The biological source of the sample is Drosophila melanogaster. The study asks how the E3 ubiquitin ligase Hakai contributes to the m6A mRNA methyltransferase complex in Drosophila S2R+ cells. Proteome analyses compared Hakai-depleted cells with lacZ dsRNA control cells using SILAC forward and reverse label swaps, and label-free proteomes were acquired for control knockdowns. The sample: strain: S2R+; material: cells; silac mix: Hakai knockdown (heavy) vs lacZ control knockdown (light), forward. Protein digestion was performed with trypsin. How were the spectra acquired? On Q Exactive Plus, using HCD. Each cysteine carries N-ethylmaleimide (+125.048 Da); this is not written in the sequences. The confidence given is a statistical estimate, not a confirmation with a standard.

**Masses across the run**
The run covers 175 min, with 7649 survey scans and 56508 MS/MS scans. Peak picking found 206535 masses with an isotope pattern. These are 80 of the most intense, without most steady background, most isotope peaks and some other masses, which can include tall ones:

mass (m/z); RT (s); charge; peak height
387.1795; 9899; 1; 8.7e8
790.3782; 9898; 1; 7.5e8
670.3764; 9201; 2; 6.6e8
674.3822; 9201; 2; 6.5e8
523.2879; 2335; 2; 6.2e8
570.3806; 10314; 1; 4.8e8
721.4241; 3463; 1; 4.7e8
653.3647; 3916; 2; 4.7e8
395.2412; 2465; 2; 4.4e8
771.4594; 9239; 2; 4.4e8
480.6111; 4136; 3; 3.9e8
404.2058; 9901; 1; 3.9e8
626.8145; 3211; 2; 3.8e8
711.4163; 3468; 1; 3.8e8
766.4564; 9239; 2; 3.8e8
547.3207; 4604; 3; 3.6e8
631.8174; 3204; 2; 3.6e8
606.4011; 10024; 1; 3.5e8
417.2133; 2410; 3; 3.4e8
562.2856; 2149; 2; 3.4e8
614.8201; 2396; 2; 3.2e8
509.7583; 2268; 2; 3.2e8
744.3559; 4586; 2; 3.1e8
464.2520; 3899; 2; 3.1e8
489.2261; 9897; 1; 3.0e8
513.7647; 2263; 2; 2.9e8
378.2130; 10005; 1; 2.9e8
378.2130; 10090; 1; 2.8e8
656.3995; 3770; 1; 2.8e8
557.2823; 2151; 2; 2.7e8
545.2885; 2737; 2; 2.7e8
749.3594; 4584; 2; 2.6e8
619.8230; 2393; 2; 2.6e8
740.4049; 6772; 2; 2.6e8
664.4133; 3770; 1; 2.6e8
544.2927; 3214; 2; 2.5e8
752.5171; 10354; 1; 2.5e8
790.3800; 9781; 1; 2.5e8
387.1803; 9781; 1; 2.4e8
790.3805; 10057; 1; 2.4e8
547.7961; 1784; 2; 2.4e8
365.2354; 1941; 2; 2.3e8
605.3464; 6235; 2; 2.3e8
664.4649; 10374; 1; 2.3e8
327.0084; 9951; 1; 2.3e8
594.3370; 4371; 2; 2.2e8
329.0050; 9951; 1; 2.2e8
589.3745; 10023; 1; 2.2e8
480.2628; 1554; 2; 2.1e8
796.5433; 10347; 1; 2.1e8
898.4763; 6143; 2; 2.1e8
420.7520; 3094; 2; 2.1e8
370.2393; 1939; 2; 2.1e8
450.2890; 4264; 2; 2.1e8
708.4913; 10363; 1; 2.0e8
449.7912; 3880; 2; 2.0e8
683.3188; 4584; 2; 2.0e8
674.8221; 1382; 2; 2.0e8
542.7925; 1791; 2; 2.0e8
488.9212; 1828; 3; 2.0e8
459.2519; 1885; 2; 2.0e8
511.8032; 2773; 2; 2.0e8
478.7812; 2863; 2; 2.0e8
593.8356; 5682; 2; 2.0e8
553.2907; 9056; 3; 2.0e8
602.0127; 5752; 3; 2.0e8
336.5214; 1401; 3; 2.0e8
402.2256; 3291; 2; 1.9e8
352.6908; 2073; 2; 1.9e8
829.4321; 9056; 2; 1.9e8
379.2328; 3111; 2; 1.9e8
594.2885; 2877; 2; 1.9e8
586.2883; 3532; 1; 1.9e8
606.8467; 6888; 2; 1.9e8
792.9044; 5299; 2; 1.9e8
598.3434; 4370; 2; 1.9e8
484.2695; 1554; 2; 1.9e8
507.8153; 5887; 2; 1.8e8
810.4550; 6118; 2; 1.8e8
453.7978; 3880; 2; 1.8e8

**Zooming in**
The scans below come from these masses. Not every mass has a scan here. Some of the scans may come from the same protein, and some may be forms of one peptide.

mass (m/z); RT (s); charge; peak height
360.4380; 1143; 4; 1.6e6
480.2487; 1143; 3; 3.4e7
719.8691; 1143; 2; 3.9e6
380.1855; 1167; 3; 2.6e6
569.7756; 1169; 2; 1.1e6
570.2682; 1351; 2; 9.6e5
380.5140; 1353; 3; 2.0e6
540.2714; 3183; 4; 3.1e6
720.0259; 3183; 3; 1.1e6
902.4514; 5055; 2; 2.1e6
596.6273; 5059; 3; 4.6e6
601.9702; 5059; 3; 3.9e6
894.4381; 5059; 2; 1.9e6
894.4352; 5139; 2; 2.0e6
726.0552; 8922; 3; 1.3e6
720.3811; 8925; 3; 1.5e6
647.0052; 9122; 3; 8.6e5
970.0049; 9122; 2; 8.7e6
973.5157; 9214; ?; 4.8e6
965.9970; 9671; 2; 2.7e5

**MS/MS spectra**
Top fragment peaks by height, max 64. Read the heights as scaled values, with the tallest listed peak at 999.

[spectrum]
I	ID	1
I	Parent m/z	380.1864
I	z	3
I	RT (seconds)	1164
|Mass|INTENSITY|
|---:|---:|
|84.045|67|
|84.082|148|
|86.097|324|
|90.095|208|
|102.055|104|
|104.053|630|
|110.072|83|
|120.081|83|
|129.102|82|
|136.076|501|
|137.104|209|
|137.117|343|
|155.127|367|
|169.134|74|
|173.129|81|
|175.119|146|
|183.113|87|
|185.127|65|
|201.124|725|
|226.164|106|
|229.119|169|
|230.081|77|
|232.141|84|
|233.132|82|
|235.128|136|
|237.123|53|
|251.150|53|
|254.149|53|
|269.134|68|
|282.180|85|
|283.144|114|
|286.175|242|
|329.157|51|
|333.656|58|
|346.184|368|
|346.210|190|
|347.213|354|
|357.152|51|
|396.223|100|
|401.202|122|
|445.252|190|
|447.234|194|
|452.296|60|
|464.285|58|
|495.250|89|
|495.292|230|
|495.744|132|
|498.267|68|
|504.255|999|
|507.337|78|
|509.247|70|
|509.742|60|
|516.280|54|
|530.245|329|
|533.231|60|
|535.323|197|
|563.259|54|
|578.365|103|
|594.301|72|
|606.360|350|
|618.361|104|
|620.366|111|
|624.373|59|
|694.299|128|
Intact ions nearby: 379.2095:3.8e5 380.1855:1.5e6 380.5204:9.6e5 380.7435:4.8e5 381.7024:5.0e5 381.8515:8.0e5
Explained peaks: 84.045 immonium E-H2O; 102.055 immonium E; 104.053 immonium M; 136.076 immonium Y; 175.119 y1; 232.141 y2; 329.157 y3-NH3; 346.184 y3; 445.252 y4; 447.234 y7^2+; 495.250 y8-H2O^2+; 495.744 y8-NH3^2+; 504.255 y8^2+; 563.259 int(NRYE); 694.299 b5
Candidates:
  MNRYEVNGR (99%)
Source protein: FI21236p1 (rump, Q9VHC7)

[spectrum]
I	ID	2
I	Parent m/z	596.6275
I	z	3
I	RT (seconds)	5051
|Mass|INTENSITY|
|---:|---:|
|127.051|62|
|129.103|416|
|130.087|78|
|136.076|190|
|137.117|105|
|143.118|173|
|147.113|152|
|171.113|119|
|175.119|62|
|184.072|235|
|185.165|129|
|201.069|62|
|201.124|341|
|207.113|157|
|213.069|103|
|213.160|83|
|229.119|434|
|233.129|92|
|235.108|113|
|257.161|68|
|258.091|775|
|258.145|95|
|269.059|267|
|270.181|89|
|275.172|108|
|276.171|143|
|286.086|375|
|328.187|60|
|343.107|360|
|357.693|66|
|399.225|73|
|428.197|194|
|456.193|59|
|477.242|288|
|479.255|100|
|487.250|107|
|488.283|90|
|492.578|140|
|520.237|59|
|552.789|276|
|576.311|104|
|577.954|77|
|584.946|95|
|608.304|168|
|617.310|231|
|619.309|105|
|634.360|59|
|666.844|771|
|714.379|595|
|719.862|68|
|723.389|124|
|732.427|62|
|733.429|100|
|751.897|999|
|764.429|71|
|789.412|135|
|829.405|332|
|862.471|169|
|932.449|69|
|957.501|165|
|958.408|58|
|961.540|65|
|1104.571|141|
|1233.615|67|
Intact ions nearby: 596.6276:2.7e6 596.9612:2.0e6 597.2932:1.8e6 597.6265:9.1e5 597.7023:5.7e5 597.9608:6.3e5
Explained peaks: 129.103 y1-H2O; 130.087 y1-NH3; 143.118 int(GI-CO); 147.113 y1; 171.113 int(GI); 185.165 int(IV-CO); 201.124 int(VE-CO); 213.160 int(IV); 229.119 int(VE); 257.161 y2-H2O; 258.091 a2; 258.145 y2-NH3; 270.181 int(GIV); 275.172 y2; 276.171 int(FK); 286.086 b2; 343.107 b3; 357.693 y6^2+; 399.225 int(GIVE); 428.197 a4; 456.193 b4; 479.255 y8^2+; 488.283 y4; 520.237 int(EFKD); 552.789 y9^2+; 608.304 y10-H2O^2+; 617.310 y10^2+; 666.844 y11^2+; 714.379 y6; 723.389 y12^2+; 751.897 y13^2+; 829.405 y7; 957.501 y8; 1104.571 y9; 1233.615 y10
Candidates:
  GCGIVEFKDPENVQK (99%)
Source protein: FI21236p1 (rump, Q9VHC7)

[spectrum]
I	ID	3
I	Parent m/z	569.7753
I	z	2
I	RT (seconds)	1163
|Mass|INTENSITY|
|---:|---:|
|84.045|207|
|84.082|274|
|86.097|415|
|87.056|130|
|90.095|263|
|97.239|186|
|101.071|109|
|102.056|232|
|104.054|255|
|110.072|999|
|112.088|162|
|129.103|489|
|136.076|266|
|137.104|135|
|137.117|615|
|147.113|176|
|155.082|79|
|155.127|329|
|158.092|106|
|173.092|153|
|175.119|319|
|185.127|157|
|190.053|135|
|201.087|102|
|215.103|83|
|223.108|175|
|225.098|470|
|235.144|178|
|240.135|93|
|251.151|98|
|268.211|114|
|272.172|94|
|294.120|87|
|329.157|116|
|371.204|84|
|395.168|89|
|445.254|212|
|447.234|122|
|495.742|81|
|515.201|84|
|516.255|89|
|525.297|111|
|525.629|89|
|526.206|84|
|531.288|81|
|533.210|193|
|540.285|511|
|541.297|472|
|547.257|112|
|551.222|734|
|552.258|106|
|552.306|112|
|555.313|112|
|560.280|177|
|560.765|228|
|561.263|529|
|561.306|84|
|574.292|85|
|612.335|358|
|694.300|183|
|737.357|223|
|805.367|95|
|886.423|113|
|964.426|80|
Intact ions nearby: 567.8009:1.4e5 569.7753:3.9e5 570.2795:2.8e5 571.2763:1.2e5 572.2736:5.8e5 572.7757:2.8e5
Same neutral mass as scan 1, at another charge and at about the same time. Recurring here: that scan's b5, y1, y4 and y7^2+.
Explained peaks: 84.045 immonium E-H2O; 87.056 immonium N; 102.056 immonium E; 104.054 immonium M; 112.088 immonium R-NH3; 136.076 immonium Y; 158.092 y1-NH3; 175.119 y1; 329.157 y3-NH3; 445.254 y4; 447.234 y7^2+; 495.742 y8-NH3^2+; 560.765 p-H2O^2+; 561.263 p-NH3^2+; 574.292 y5; 694.300 b5; 737.357 y6; 964.426 b8
Candidates:
  MNRYEVNGR (99%)
Source protein: FI21236p1 (rump, Q9VHC7)

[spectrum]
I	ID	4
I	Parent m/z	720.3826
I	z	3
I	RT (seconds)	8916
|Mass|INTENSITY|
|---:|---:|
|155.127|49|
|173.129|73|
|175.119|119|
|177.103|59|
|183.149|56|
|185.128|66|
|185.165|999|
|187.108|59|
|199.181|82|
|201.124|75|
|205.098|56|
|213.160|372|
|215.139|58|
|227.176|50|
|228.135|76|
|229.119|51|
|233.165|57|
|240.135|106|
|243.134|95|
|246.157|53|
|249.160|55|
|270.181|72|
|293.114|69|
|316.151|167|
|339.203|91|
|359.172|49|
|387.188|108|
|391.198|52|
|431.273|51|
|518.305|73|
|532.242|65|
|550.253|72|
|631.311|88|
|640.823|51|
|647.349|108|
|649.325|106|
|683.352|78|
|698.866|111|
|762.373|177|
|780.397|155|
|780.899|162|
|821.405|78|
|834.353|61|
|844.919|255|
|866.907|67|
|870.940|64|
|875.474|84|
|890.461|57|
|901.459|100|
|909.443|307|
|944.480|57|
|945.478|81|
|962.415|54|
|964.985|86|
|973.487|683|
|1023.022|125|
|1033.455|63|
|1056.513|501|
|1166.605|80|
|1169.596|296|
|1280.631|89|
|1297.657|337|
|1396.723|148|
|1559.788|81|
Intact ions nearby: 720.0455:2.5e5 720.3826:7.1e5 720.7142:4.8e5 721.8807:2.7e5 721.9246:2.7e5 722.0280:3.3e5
Explained peaks: 173.129 int(SI-CO); 175.119 y1; 185.165 a2; 201.124 int(SI); 213.160 b2; 215.139 int(IE-CO); 228.135 int(VQ); 243.134 int(IE); 246.157 y2; 270.181 b3; 293.114 int(EY); 339.203 b4-H2O; 387.188 int(GSIE); 391.198 int(YVQ); 431.273 y4; 518.305 y5; 640.823 y11-NH3^2+; 647.349 y6; 649.325 y11^2+; 698.866 y12^2+; 762.373 y7; 780.397 y13^2+; 780.899 y13^2+ isotope; 844.919 y14^2+; 901.459 y15^2+; 909.443 y8; 973.487 y17^2+; 1023.022 y18^2+; 1056.513 y9; 1169.596 y10; 1280.631 y11-NH3; 1297.657 y11; 1559.788 y13
Candidates:
  IVGSIEYVQLFFDESGKAR with an M+1 precursor (99%)
Source protein: FI21236p1 (rump, Q9VHC7)

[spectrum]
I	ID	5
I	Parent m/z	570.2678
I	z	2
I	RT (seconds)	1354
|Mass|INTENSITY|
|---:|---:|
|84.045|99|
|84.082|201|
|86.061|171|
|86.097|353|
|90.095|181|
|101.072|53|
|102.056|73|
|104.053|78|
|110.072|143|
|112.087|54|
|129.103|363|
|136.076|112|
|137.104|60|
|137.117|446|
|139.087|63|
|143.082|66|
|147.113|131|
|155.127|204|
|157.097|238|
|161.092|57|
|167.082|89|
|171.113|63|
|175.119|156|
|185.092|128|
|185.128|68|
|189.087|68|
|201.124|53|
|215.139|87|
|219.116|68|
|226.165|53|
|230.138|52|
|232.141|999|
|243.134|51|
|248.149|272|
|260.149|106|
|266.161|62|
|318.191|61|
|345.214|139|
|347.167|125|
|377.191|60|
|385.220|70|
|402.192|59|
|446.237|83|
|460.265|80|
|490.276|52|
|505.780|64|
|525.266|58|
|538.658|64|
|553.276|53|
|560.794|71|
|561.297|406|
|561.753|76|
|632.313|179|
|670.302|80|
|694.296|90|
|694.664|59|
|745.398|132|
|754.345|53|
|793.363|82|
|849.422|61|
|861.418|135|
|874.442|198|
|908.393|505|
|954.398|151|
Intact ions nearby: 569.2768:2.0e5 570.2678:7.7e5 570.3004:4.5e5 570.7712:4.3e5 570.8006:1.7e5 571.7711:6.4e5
Relative to scan 1, the neutral mass is about 0.98 Da heavier. Recurring here: scan 1's b5, y1 and y2. Shifted by that mass: that scan's y3 to 347.167, y4 to 446.237.
Explained peaks: 84.045 immonium E-H2O; 102.056 immonium E; 104.053 immonium M; 112.087 immonium R-NH3; 136.076 immonium Y; 175.119 y1; 232.141 y2; 347.167 y3; 402.192 b3; 446.237 y4; 561.753 p-NH3^2+; 694.296 b5; 793.363 b6; 908.393 b7
Candidates:
  MNRYEVN(deam)GR (99%)
Source protein: FI21236p1 (rump, Q9VHC7)

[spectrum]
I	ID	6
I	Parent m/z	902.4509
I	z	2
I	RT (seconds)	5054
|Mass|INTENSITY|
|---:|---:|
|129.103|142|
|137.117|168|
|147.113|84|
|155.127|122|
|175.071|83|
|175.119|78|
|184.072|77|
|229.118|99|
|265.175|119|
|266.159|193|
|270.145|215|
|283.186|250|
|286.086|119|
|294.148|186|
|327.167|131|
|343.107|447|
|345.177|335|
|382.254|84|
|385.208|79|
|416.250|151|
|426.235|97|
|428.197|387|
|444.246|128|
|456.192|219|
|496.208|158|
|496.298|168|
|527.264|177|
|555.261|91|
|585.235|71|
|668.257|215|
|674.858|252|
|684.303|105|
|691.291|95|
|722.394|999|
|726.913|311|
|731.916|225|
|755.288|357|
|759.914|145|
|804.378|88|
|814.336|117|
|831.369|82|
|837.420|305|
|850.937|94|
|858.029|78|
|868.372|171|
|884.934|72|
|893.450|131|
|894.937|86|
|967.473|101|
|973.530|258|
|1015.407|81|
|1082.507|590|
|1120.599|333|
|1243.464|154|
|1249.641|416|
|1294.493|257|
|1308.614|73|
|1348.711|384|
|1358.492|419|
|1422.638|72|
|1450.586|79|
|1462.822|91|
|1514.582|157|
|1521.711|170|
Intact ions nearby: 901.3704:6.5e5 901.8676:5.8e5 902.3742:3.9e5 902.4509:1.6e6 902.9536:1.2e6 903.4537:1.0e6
Relative to scan 2, the neutral mass is about 16.03 Da heavier. The peaks in common include scan 2's b2, b3 and b4. Moved by the same mass, divided by the ion's charge: that scan's y8 to 973.530, y9 to 1120.599, y10 to 1249.641, y11^2+ to 674.858, y13^2+ to 759.914.
Explained peaks: 137.117 y1-H2O; 155.127 y1; 229.118 int(VE); 265.175 y2-H2O; 266.159 y2-NH3; 283.186 y2; 286.086 b2; 343.107 b3; 382.254 y3; 428.197 a4; 456.192 b4; 496.298 y4; 527.264 a5; 555.261 b5; 674.858 y11^2+; 684.303 b6; 722.394 y6; 759.914 y13^2+; 831.369 b7; 837.420 y7; 893.450 p-H2O^2+; 967.473 b8; 973.530 y8; 1082.507 b9; 1120.599 y9; 1249.641 y10; 1308.614 b11; 1348.711 y11; 1422.638 b12; 1521.711 b13
Candidates:
  GCGIVEFK(+8)DPENVQK(+8) (99%)
Source protein: FI21236p1 (rump, Q9VHC7)

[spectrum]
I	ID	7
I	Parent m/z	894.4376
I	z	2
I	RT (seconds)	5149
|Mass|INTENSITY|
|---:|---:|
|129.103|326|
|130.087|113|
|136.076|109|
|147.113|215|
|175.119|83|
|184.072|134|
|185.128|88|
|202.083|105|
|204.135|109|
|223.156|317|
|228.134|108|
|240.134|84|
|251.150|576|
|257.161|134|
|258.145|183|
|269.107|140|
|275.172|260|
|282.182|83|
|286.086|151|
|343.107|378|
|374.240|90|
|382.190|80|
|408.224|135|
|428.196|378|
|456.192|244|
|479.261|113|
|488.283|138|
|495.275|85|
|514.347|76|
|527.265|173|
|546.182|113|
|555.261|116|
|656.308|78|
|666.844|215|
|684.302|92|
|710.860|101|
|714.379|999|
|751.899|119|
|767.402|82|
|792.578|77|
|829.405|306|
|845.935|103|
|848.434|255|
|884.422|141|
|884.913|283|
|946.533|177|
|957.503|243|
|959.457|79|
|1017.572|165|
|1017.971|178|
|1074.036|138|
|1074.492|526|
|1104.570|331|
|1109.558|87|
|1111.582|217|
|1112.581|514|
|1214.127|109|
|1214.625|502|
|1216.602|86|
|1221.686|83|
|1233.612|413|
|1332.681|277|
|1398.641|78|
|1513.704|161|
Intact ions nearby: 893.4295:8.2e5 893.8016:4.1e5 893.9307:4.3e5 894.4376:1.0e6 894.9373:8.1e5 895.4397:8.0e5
The same neutral mass as scan 2, at another charge, but 2 min later. Recurring here: scan 2's y4, y6, y7, y8, y9, y10, y11^2+ and y13^2+.
Explained peaks: 129.103 y1-H2O; 130.087 y1-NH3; 147.113 y1; 228.134 int(VQ); 257.161 y2-H2O; 258.145 y2-NH3; 275.172 y2; 286.086 b2; 343.107 b3; 374.240 y3; 428.196 a4; 456.192 b4; 488.283 y4; 527.265 a5; 555.261 b5; 656.308 a6; 666.844 y11^2+; 684.302 b6; 714.379 y6; 751.899 y13^2+; 829.405 y7; 957.503 y8; 1074.492 b9; 1104.570 y9; 1233.612 y10; 1332.681 y11; 1513.704 b13
Candidates:
  GCGIVEFKDPENVQK (99%)
Source protein: FI21236p1 (rump, Q9VHC7)
Apparently also in the isolation window: SNNDDKPSTSLFAGFGK/2 at m/z 892.93, with 202.083 b2; 204.135 y2; 408.224 y4; 479.261 y5; 546.182 b5; 1111.582 y11

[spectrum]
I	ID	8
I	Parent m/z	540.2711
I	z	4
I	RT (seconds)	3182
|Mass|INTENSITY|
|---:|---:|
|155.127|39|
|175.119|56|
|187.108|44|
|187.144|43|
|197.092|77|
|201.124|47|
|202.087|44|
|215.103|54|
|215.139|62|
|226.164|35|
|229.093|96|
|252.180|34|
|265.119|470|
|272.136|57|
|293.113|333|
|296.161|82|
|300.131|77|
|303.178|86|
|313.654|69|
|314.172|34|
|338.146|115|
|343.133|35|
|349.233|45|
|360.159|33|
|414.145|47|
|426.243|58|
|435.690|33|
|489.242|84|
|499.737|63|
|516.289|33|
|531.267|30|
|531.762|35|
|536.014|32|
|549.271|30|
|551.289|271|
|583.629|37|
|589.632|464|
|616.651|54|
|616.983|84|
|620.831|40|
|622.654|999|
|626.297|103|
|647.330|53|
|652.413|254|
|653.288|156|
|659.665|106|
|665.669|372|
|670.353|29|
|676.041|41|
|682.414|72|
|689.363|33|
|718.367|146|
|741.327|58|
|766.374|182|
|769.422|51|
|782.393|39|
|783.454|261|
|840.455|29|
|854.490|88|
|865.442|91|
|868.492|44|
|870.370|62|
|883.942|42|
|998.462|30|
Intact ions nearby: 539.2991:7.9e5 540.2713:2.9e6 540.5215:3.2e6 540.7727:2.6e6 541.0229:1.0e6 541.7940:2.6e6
Explained peaks: 175.119 y1; 187.108 int(VN(deam)-CO); 215.103 int(VN(deam)); 265.119 a2; 293.113 b2; 303.178 y2; 313.654 y5^2+; 435.690 y7^2+; 489.242 y4; 499.737 y8^2+; 531.267 b9^2+; 536.014 p-NH3^4+; 549.271 y9^2+; 551.289 y14^3+; 589.632 y15^3+; 622.654 y16^3+; 626.297 y5; 665.669 y17^3+; 741.327 y6; 870.370 y7; 883.942 y15^2+; 998.462 y8
Candidates:
  YEVN(deam)GRELVVKEDHGEQR (90%)
Source protein: FI21236p1 (rump, Q9VHC7)

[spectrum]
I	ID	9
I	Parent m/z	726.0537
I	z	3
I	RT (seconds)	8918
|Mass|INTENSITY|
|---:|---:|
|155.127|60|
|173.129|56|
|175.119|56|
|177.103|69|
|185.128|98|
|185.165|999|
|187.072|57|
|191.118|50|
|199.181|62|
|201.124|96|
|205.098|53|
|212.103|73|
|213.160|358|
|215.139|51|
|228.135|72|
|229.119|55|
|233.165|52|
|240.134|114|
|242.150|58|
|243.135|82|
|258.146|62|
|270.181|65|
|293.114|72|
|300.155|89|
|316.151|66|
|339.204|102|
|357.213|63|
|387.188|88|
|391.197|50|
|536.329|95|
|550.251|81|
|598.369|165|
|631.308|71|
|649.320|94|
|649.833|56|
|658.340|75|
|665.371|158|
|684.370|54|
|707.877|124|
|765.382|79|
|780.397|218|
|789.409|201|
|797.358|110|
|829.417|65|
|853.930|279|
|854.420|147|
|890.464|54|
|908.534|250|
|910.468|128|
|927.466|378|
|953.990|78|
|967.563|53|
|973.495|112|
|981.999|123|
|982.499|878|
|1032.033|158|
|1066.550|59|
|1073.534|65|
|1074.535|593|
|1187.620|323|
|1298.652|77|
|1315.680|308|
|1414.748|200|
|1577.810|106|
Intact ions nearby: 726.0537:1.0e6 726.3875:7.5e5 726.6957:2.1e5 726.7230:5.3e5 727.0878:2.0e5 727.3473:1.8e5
Explained peaks: 173.129 int(SI-CO); 185.128 y1; 185.165 a2; 201.124 int(SI); 213.160 b2; 215.139 int(IE-CO); 228.135 int(VQ); 240.134 int(GSI-H2O); 242.150 int(QL); 243.135 int(IE); 258.146 int(GSI); 270.181 b3; 293.114 int(EY); 339.204 b4-H2O; 357.213 b4; 387.188 int(GSIE); 391.197 int(YVQ); 536.329 y5; 649.833 y11-NH3^2+; 658.340 y11^2+; 665.371 y6; 707.877 y12^2+; 780.397 y7; 789.409 y13^2+; 853.930 y14^2+; 910.468 y15^2+; 927.466 y8; 953.990 y16^2+; 973.495 y17-H2O^2+; 982.499 y17^2+; 1032.033 y18^2+; 1074.535 y9; 1187.620 y10; 1298.652 y11-NH3; 1315.680 y11; 1414.748 y12; 1577.810 y13
Candidates:
  IVGSIEYVQLFFDESGK(+8)AR(+10) (99%)
Source protein: FI21236p1 (rump, Q9VHC7)

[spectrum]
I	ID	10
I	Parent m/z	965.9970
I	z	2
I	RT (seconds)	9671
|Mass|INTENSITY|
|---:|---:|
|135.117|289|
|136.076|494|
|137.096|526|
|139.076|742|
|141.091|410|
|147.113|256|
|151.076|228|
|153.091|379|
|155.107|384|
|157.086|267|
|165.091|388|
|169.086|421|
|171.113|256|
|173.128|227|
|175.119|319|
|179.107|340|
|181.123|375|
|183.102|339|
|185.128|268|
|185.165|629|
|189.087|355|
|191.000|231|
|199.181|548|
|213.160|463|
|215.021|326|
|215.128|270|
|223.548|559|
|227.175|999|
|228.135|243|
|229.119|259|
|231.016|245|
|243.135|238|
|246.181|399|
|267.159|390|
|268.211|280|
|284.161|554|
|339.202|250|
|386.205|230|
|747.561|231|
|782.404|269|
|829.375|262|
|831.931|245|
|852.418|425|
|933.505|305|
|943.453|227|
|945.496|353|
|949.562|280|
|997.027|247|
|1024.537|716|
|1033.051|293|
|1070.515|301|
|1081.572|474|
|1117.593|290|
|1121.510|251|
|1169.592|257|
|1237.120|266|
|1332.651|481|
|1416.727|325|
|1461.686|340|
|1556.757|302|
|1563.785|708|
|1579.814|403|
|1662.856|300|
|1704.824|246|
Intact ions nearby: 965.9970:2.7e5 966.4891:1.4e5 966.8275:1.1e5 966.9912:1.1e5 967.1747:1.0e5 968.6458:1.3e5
Compared with scan 9, this peptide measures about 245.16 Da lighter. The peaks in common include that scan's b2. Moved by the same mass: scan 9's y9 to 829.375 (y7 here), y11 to 1070.515 (y9 here), y12 to 1169.592 (y10 here), y13 to 1332.651 (y11 here).
Explained peaks: 136.076 immonium Y; 147.113 y1; 185.165 a2; 213.160 b2; 339.202 b4-H2O; 829.375 y7; 1070.515 y9; 1169.592 y10; 1332.651 y11; 1461.686 y12; 1556.757 y13-H2O
Candidates:
  IVGSIEYVQLFFDESGK (90%)
Source protein: FI21236p1 (rump, Q9VHC7)

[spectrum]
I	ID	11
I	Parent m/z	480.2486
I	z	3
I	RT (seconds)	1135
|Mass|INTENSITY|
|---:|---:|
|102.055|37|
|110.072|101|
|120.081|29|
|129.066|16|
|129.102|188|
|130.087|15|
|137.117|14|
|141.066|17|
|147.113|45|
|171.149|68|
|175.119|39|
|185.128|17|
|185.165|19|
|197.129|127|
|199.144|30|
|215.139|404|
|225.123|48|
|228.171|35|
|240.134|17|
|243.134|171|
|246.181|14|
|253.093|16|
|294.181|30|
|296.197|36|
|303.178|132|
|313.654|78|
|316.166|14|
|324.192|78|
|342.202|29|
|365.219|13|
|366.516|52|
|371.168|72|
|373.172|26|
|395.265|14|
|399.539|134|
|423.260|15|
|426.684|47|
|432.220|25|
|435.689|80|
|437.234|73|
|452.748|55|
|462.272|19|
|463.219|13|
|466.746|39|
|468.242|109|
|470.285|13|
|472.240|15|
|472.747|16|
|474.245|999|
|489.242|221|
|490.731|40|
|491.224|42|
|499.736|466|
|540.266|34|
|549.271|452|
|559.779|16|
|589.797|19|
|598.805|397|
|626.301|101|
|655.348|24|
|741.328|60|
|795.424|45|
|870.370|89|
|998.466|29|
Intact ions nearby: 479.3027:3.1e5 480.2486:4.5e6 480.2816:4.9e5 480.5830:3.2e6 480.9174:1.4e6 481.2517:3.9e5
Relative to scan 8, this peptide measures about 719.33 Da lighter. The peaks in common include scan 8's y5, y5^2+, y6, y7, y7^2+, y8, y8^2+ and y9^2+.
Explained peaks: 102.055 a1; 110.072 immonium H; 171.149 int(VV-CO); 175.119 y1; 199.144 int(VV); 215.139 a2; 225.123 b2-H2O; 228.171 int(VK); 243.134 b2; 253.093 int(DH); 303.178 y2; 313.654 y5^2+; 324.192 b3-H2O; 342.202 b3; 366.516 y9^3+; 371.168 y6^2+; 373.172 int(KED); 399.539 y10^3+; 423.260 b4-H2O; 426.684 y7-H2O^2+; 432.220 y3; 435.689 y7^2+; 437.234 y11^3+; 466.746 b8-H2O^2+; 472.240 int(VKED); 474.245 p-H2O^3+; 489.242 y4; 490.731 y8-H2O^2+; 491.224 y8-NH3^2+; 499.736 y8^2+; 540.266 y9-H2O^2+; 549.271 y9^2+; 559.779 b10-H2O^2+; 589.797 y10-H2O^2+; 598.805 y10^2+; 626.301 y5; 655.348 y11^2+; 741.328 y6; 795.424 b7-H2O; 870.370 y7; 998.466 y8
Candidates:
  ELVVKEDHGEQR (99%)
Source protein: FI21236p1 (rump, Q9VHC7)

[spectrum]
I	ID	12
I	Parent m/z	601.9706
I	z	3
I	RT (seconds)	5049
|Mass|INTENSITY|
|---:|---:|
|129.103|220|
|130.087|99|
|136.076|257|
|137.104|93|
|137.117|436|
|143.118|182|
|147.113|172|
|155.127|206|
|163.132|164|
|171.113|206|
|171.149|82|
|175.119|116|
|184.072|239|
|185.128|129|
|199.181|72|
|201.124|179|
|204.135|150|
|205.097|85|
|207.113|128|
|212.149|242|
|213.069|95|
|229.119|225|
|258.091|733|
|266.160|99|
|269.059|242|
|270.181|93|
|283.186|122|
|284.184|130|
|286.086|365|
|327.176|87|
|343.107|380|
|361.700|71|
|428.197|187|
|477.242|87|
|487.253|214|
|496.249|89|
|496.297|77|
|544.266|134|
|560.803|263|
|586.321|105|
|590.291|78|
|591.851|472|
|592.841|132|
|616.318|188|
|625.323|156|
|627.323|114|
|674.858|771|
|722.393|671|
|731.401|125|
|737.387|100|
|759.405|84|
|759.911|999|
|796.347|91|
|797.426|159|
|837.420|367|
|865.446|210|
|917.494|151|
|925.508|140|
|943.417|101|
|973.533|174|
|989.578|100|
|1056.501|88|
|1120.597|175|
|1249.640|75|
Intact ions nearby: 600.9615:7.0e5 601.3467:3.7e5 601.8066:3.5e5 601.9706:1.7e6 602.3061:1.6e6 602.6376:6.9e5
The same neutral mass as scan 6, in a different charge state and at about the same time. Shared peaks include scan 6's y4, y6, y7, y8, y9, y10, y11^2+ and y13^2+.
Explained peaks: 137.117 y1-H2O; 143.118 int(GI-CO); 155.127 y1; 171.113 int(GI); 201.124 int(VE-CO); 229.119 int(VE); 258.091 a2; 266.160 y2-NH3; 270.181 int(GIV); 283.186 y2; 284.184 int(FK(+8)); 286.086 b2; 343.107 b3; 361.700 y6^2+; 496.297 y4; 560.803 y9^2+; 616.318 y10-H2O^2+; 625.323 y10^2+; 674.858 y11^2+; 722.393 y6; 731.401 y12^2+; 759.911 y13^2+; 837.420 y7; 973.533 y8; 1120.597 y9; 1249.640 y10
Candidates:
  GCGIVEFK(+8)DPENVQK(+8) (99%)
Source protein: FI21236p1 (rump, Q9VHC7)

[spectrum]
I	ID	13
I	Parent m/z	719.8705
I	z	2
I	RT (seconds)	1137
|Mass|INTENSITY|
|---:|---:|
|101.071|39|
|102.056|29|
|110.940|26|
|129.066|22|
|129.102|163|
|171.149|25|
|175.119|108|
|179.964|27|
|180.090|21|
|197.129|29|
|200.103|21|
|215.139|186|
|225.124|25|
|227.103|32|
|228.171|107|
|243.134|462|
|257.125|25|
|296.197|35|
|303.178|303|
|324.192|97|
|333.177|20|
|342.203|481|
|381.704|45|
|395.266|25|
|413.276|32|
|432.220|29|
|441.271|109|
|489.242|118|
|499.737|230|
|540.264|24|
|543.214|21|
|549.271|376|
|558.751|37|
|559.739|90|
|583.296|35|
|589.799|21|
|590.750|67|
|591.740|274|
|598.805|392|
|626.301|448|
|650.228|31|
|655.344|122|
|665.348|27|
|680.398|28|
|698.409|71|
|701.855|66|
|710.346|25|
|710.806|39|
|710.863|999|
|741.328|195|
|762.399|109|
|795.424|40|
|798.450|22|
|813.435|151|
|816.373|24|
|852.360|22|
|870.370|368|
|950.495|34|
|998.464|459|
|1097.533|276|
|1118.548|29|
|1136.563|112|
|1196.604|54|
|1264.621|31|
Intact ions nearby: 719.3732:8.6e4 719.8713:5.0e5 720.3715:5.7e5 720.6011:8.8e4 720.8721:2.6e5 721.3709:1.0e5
The same neutral mass as scan 11, in a different charge state and at about the same time. The peaks in common include that scan's y5, y6, y7, y8, y8^2+, y9^2+, y10^2+ and y11^2+.
Explained peaks: 101.071 immonium Q; 102.056 a1; 175.119 y1; 215.139 a2; 225.124 b2-H2O; 228.171 int(VK); 243.134 b2; 303.178 y2; 324.192 b3-H2O; 342.203 b3; 413.276 a4; 432.220 y3; 441.271 b4; 489.242 y4; 499.737 y8^2+; 540.264 y9-H2O^2+; 549.271 y9^2+; 589.799 y10-H2O^2+; 598.805 y10^2+; 626.301 y5; 655.344 y11^2+; 680.398 b6-H2O; 698.409 b6; 710.863 p-H2O^2+; 741.328 y6; 795.424 b7-H2O; 813.435 b7; 852.360 y7-H2O; 870.370 y7; 950.495 b8; 998.464 y8; 1097.533 y9; 1118.548 b10-H2O; 1136.563 b10; 1196.604 y10; 1264.621 b11
Candidates:
  ELVVKEDHGEQR (99%)
Source protein: FI21236p1 (rump, Q9VHC7)

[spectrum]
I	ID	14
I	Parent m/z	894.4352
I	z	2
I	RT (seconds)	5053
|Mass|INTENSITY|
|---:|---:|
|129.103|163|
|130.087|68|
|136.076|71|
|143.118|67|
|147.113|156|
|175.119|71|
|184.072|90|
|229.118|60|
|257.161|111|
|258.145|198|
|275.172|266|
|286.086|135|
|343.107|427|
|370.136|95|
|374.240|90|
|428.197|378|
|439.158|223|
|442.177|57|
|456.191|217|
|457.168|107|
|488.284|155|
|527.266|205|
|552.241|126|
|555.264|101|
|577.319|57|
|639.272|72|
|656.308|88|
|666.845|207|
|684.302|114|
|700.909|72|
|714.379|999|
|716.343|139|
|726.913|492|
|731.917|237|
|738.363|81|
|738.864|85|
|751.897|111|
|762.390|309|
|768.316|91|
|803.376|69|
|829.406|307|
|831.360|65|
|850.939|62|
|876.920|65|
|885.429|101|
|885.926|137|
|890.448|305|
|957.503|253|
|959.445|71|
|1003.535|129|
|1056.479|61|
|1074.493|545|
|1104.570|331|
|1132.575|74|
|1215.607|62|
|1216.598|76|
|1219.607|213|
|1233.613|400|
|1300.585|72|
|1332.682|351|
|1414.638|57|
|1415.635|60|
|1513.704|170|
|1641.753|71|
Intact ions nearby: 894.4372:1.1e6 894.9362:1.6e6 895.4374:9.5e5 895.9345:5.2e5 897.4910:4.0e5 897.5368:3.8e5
The same precursor as scan 7, but 2 min earlier. Shared peaks include that scan's y6, y7, y8, y9, y10, y11, y11^2+ and y13^2+.
Explained peaks: 129.103 y1-H2O; 130.087 y1-NH3; 147.113 y1; 229.118 int(VE); 257.161 y2-H2O; 258.145 y2-NH3; 275.172 y2; 286.086 b2; 343.107 b3; 374.240 y3; 428.197 a4; 456.191 b4; 488.284 y4; 527.266 a5; 555.264 b5; 656.308 a6; 666.845 y11^2+; 684.302 b6; 714.379 y6; 751.897 y13^2+; 829.406 y7; 885.429 p-H2O^2+; 885.926 p-NH3^2+; 957.503 y8; 1056.479 b9-H2O; 1074.493 b9; 1104.570 y9; 1215.607 y10-H2O; 1233.613 y10; 1300.585 b11; 1332.682 y11; 1414.638 b12; 1415.635 b12 isotope; 1513.704 b13; 1641.753 b14
Candidates:
  GCGIVEFKDPENVQK (99%)
Source protein: FI21236p1 (rump, Q9VHC7)

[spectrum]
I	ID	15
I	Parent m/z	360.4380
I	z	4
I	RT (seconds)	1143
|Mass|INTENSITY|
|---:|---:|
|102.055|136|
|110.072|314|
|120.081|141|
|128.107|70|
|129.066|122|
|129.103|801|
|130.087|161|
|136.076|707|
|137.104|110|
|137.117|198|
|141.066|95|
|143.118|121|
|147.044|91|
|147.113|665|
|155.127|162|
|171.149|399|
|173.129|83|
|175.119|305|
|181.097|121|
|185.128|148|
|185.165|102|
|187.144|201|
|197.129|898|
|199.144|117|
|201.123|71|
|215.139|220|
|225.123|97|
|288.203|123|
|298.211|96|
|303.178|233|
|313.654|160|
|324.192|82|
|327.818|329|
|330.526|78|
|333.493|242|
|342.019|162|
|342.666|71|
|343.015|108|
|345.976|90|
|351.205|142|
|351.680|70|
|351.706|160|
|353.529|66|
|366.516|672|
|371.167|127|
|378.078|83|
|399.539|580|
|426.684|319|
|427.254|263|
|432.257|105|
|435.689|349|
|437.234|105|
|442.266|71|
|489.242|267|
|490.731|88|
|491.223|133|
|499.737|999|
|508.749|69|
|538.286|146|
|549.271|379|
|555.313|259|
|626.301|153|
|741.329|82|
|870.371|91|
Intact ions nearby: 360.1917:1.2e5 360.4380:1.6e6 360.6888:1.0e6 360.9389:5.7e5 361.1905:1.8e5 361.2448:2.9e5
Same neutral mass as scan 11, in a different charge state and at about the same time. Shared peaks include that scan's y6^2+, y7, y7^2+, y8^2+, y9^2+, y9^3+, y10^3+ and y11^3+.
Explained peaks: 102.055 a1; 110.072 immonium H; 171.149 int(VV-CO); 175.119 y1; 199.144 int(VV); 215.139 a2; 225.123 b2-H2O; 303.178 y2; 313.654 y5^2+; 324.192 b3-H2O; 333.493 y8^3+; 366.516 y9^3+; 371.167 y6^2+; 399.539 y10^3+; 426.684 y7-H2O^2+; 435.689 y7^2+; 437.234 y11^3+; 489.242 y4; 490.731 y8-H2O^2+; 491.223 y8-NH3^2+; 499.737 y8^2+; 549.271 y9^2+; 626.301 y5; 741.329 y6; 870.371 y7
Candidates:
  ELVVKEDHGEQR (99%)
Source protein: FI21236p1 (rump, Q9VHC7)

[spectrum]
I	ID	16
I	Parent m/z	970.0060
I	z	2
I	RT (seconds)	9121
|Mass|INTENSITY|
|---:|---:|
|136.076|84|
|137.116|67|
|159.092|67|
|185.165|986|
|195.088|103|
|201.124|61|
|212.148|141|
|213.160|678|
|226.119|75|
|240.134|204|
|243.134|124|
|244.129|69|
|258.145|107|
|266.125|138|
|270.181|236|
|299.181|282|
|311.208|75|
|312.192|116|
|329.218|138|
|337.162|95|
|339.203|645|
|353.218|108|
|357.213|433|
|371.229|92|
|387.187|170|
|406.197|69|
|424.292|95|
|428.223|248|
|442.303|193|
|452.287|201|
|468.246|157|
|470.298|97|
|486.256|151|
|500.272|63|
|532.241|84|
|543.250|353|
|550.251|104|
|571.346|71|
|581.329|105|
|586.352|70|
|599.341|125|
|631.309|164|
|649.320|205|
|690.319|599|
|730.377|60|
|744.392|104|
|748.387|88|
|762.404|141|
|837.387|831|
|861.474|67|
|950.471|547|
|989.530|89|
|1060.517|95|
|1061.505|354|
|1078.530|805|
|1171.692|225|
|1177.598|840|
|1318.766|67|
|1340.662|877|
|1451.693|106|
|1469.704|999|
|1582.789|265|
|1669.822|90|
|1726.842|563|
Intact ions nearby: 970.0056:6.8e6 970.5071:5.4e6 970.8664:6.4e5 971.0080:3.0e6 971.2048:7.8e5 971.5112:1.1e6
Against scan 10, the neutral mass is about 8.02 Da heavier. Recurring here: scan 10's b2. Moved by the same mass: scan 10's y7 to 837.387, y9 to 1078.530, y10 to 1177.598, y11 to 1340.662, y12 to 1469.704.
Explained peaks: 136.076 immonium Y; 137.116 y1-H2O; 185.165 a2; 201.124 int(SI); 212.148 y2; 213.160 b2; 226.119 int(VGS-H2O); 240.134 int(GSI-H2O); 243.134 int(IE); 244.129 int(VGS); 258.145 int(GSI); 270.181 b3; 299.181 y3; 329.218 a4; 339.203 b4-H2O; 357.213 b4; 387.187 int(GSIE); 406.197 int(IEY); 428.223 y4; 442.303 a5; 452.287 b5-H2O; 470.298 b5; 543.250 y5; 571.346 a6; 581.329 b6-H2O; 599.341 b6; 690.319 y6; 744.392 b7-H2O; 762.404 b7; 837.387 y7; 861.474 b8; 950.471 y8; 989.530 b9; 1060.517 y9-H2O; 1061.505 y9-NH3; 1078.530 y9; 1177.598 y10; 1340.662 y11; 1451.693 y12-H2O; 1469.704 y12; 1582.789 y13; 1669.822 y14; 1726.842 y15
Candidates:
  IVGSIEYVQLFFDESGK(+8) (99%)
Source protein: FI21236p1 (rump, Q9VHC7)

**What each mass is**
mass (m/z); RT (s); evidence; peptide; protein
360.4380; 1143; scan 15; ELVVKEDHGEQR; rump
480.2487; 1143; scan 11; ELVVKEDHGEQR; rump
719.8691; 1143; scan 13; ELVVKEDHGEQR; rump
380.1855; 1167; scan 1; MNRYEVNGR; rump
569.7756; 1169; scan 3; MNRYEVNGR; rump
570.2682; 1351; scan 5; MNRYEVN(deam)GR; rump
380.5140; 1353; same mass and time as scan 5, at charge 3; MNRYEVN(deam)GR; rump
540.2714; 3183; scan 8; YEVN(deam)GRELVVKEDHGEQR; rump
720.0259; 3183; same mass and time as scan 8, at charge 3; YEVN(deam)GRELVVKEDHGEQR; rump
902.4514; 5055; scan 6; GCGIVEFK(+8)DPENVQK(+8); rump
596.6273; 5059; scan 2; GCGIVEFKDPENVQK; rump
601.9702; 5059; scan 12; GCGIVEFK(+8)DPENVQK(+8); rump
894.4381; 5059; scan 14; GCGIVEFKDPENVQK; rump
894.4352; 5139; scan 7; GCGIVEFKDPENVQK; rump
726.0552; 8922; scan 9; IVGSIEYVQLFFDESGK(+8)AR(+10); rump
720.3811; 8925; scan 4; IVGSIEYVQLFFDESGKAR with an M+1 precursor; rump
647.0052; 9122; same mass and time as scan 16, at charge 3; IVGSIEYVQLFFDESGK(+8); rump
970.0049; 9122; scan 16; IVGSIEYVQLFFDESGK(+8); rump
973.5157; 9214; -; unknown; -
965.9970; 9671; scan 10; IVGSIEYVQLFFDESGK; rump

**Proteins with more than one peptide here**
- Scans 1, 2, 3, 4, 5, 6, 7, 8, 9, 10, 11, 12, 13, 14, 15 and 16: 6 peptides of FI21236p1 (rump, Q9VHC7). These scans cover residues 80-113 and 118-138 of its 632 residues.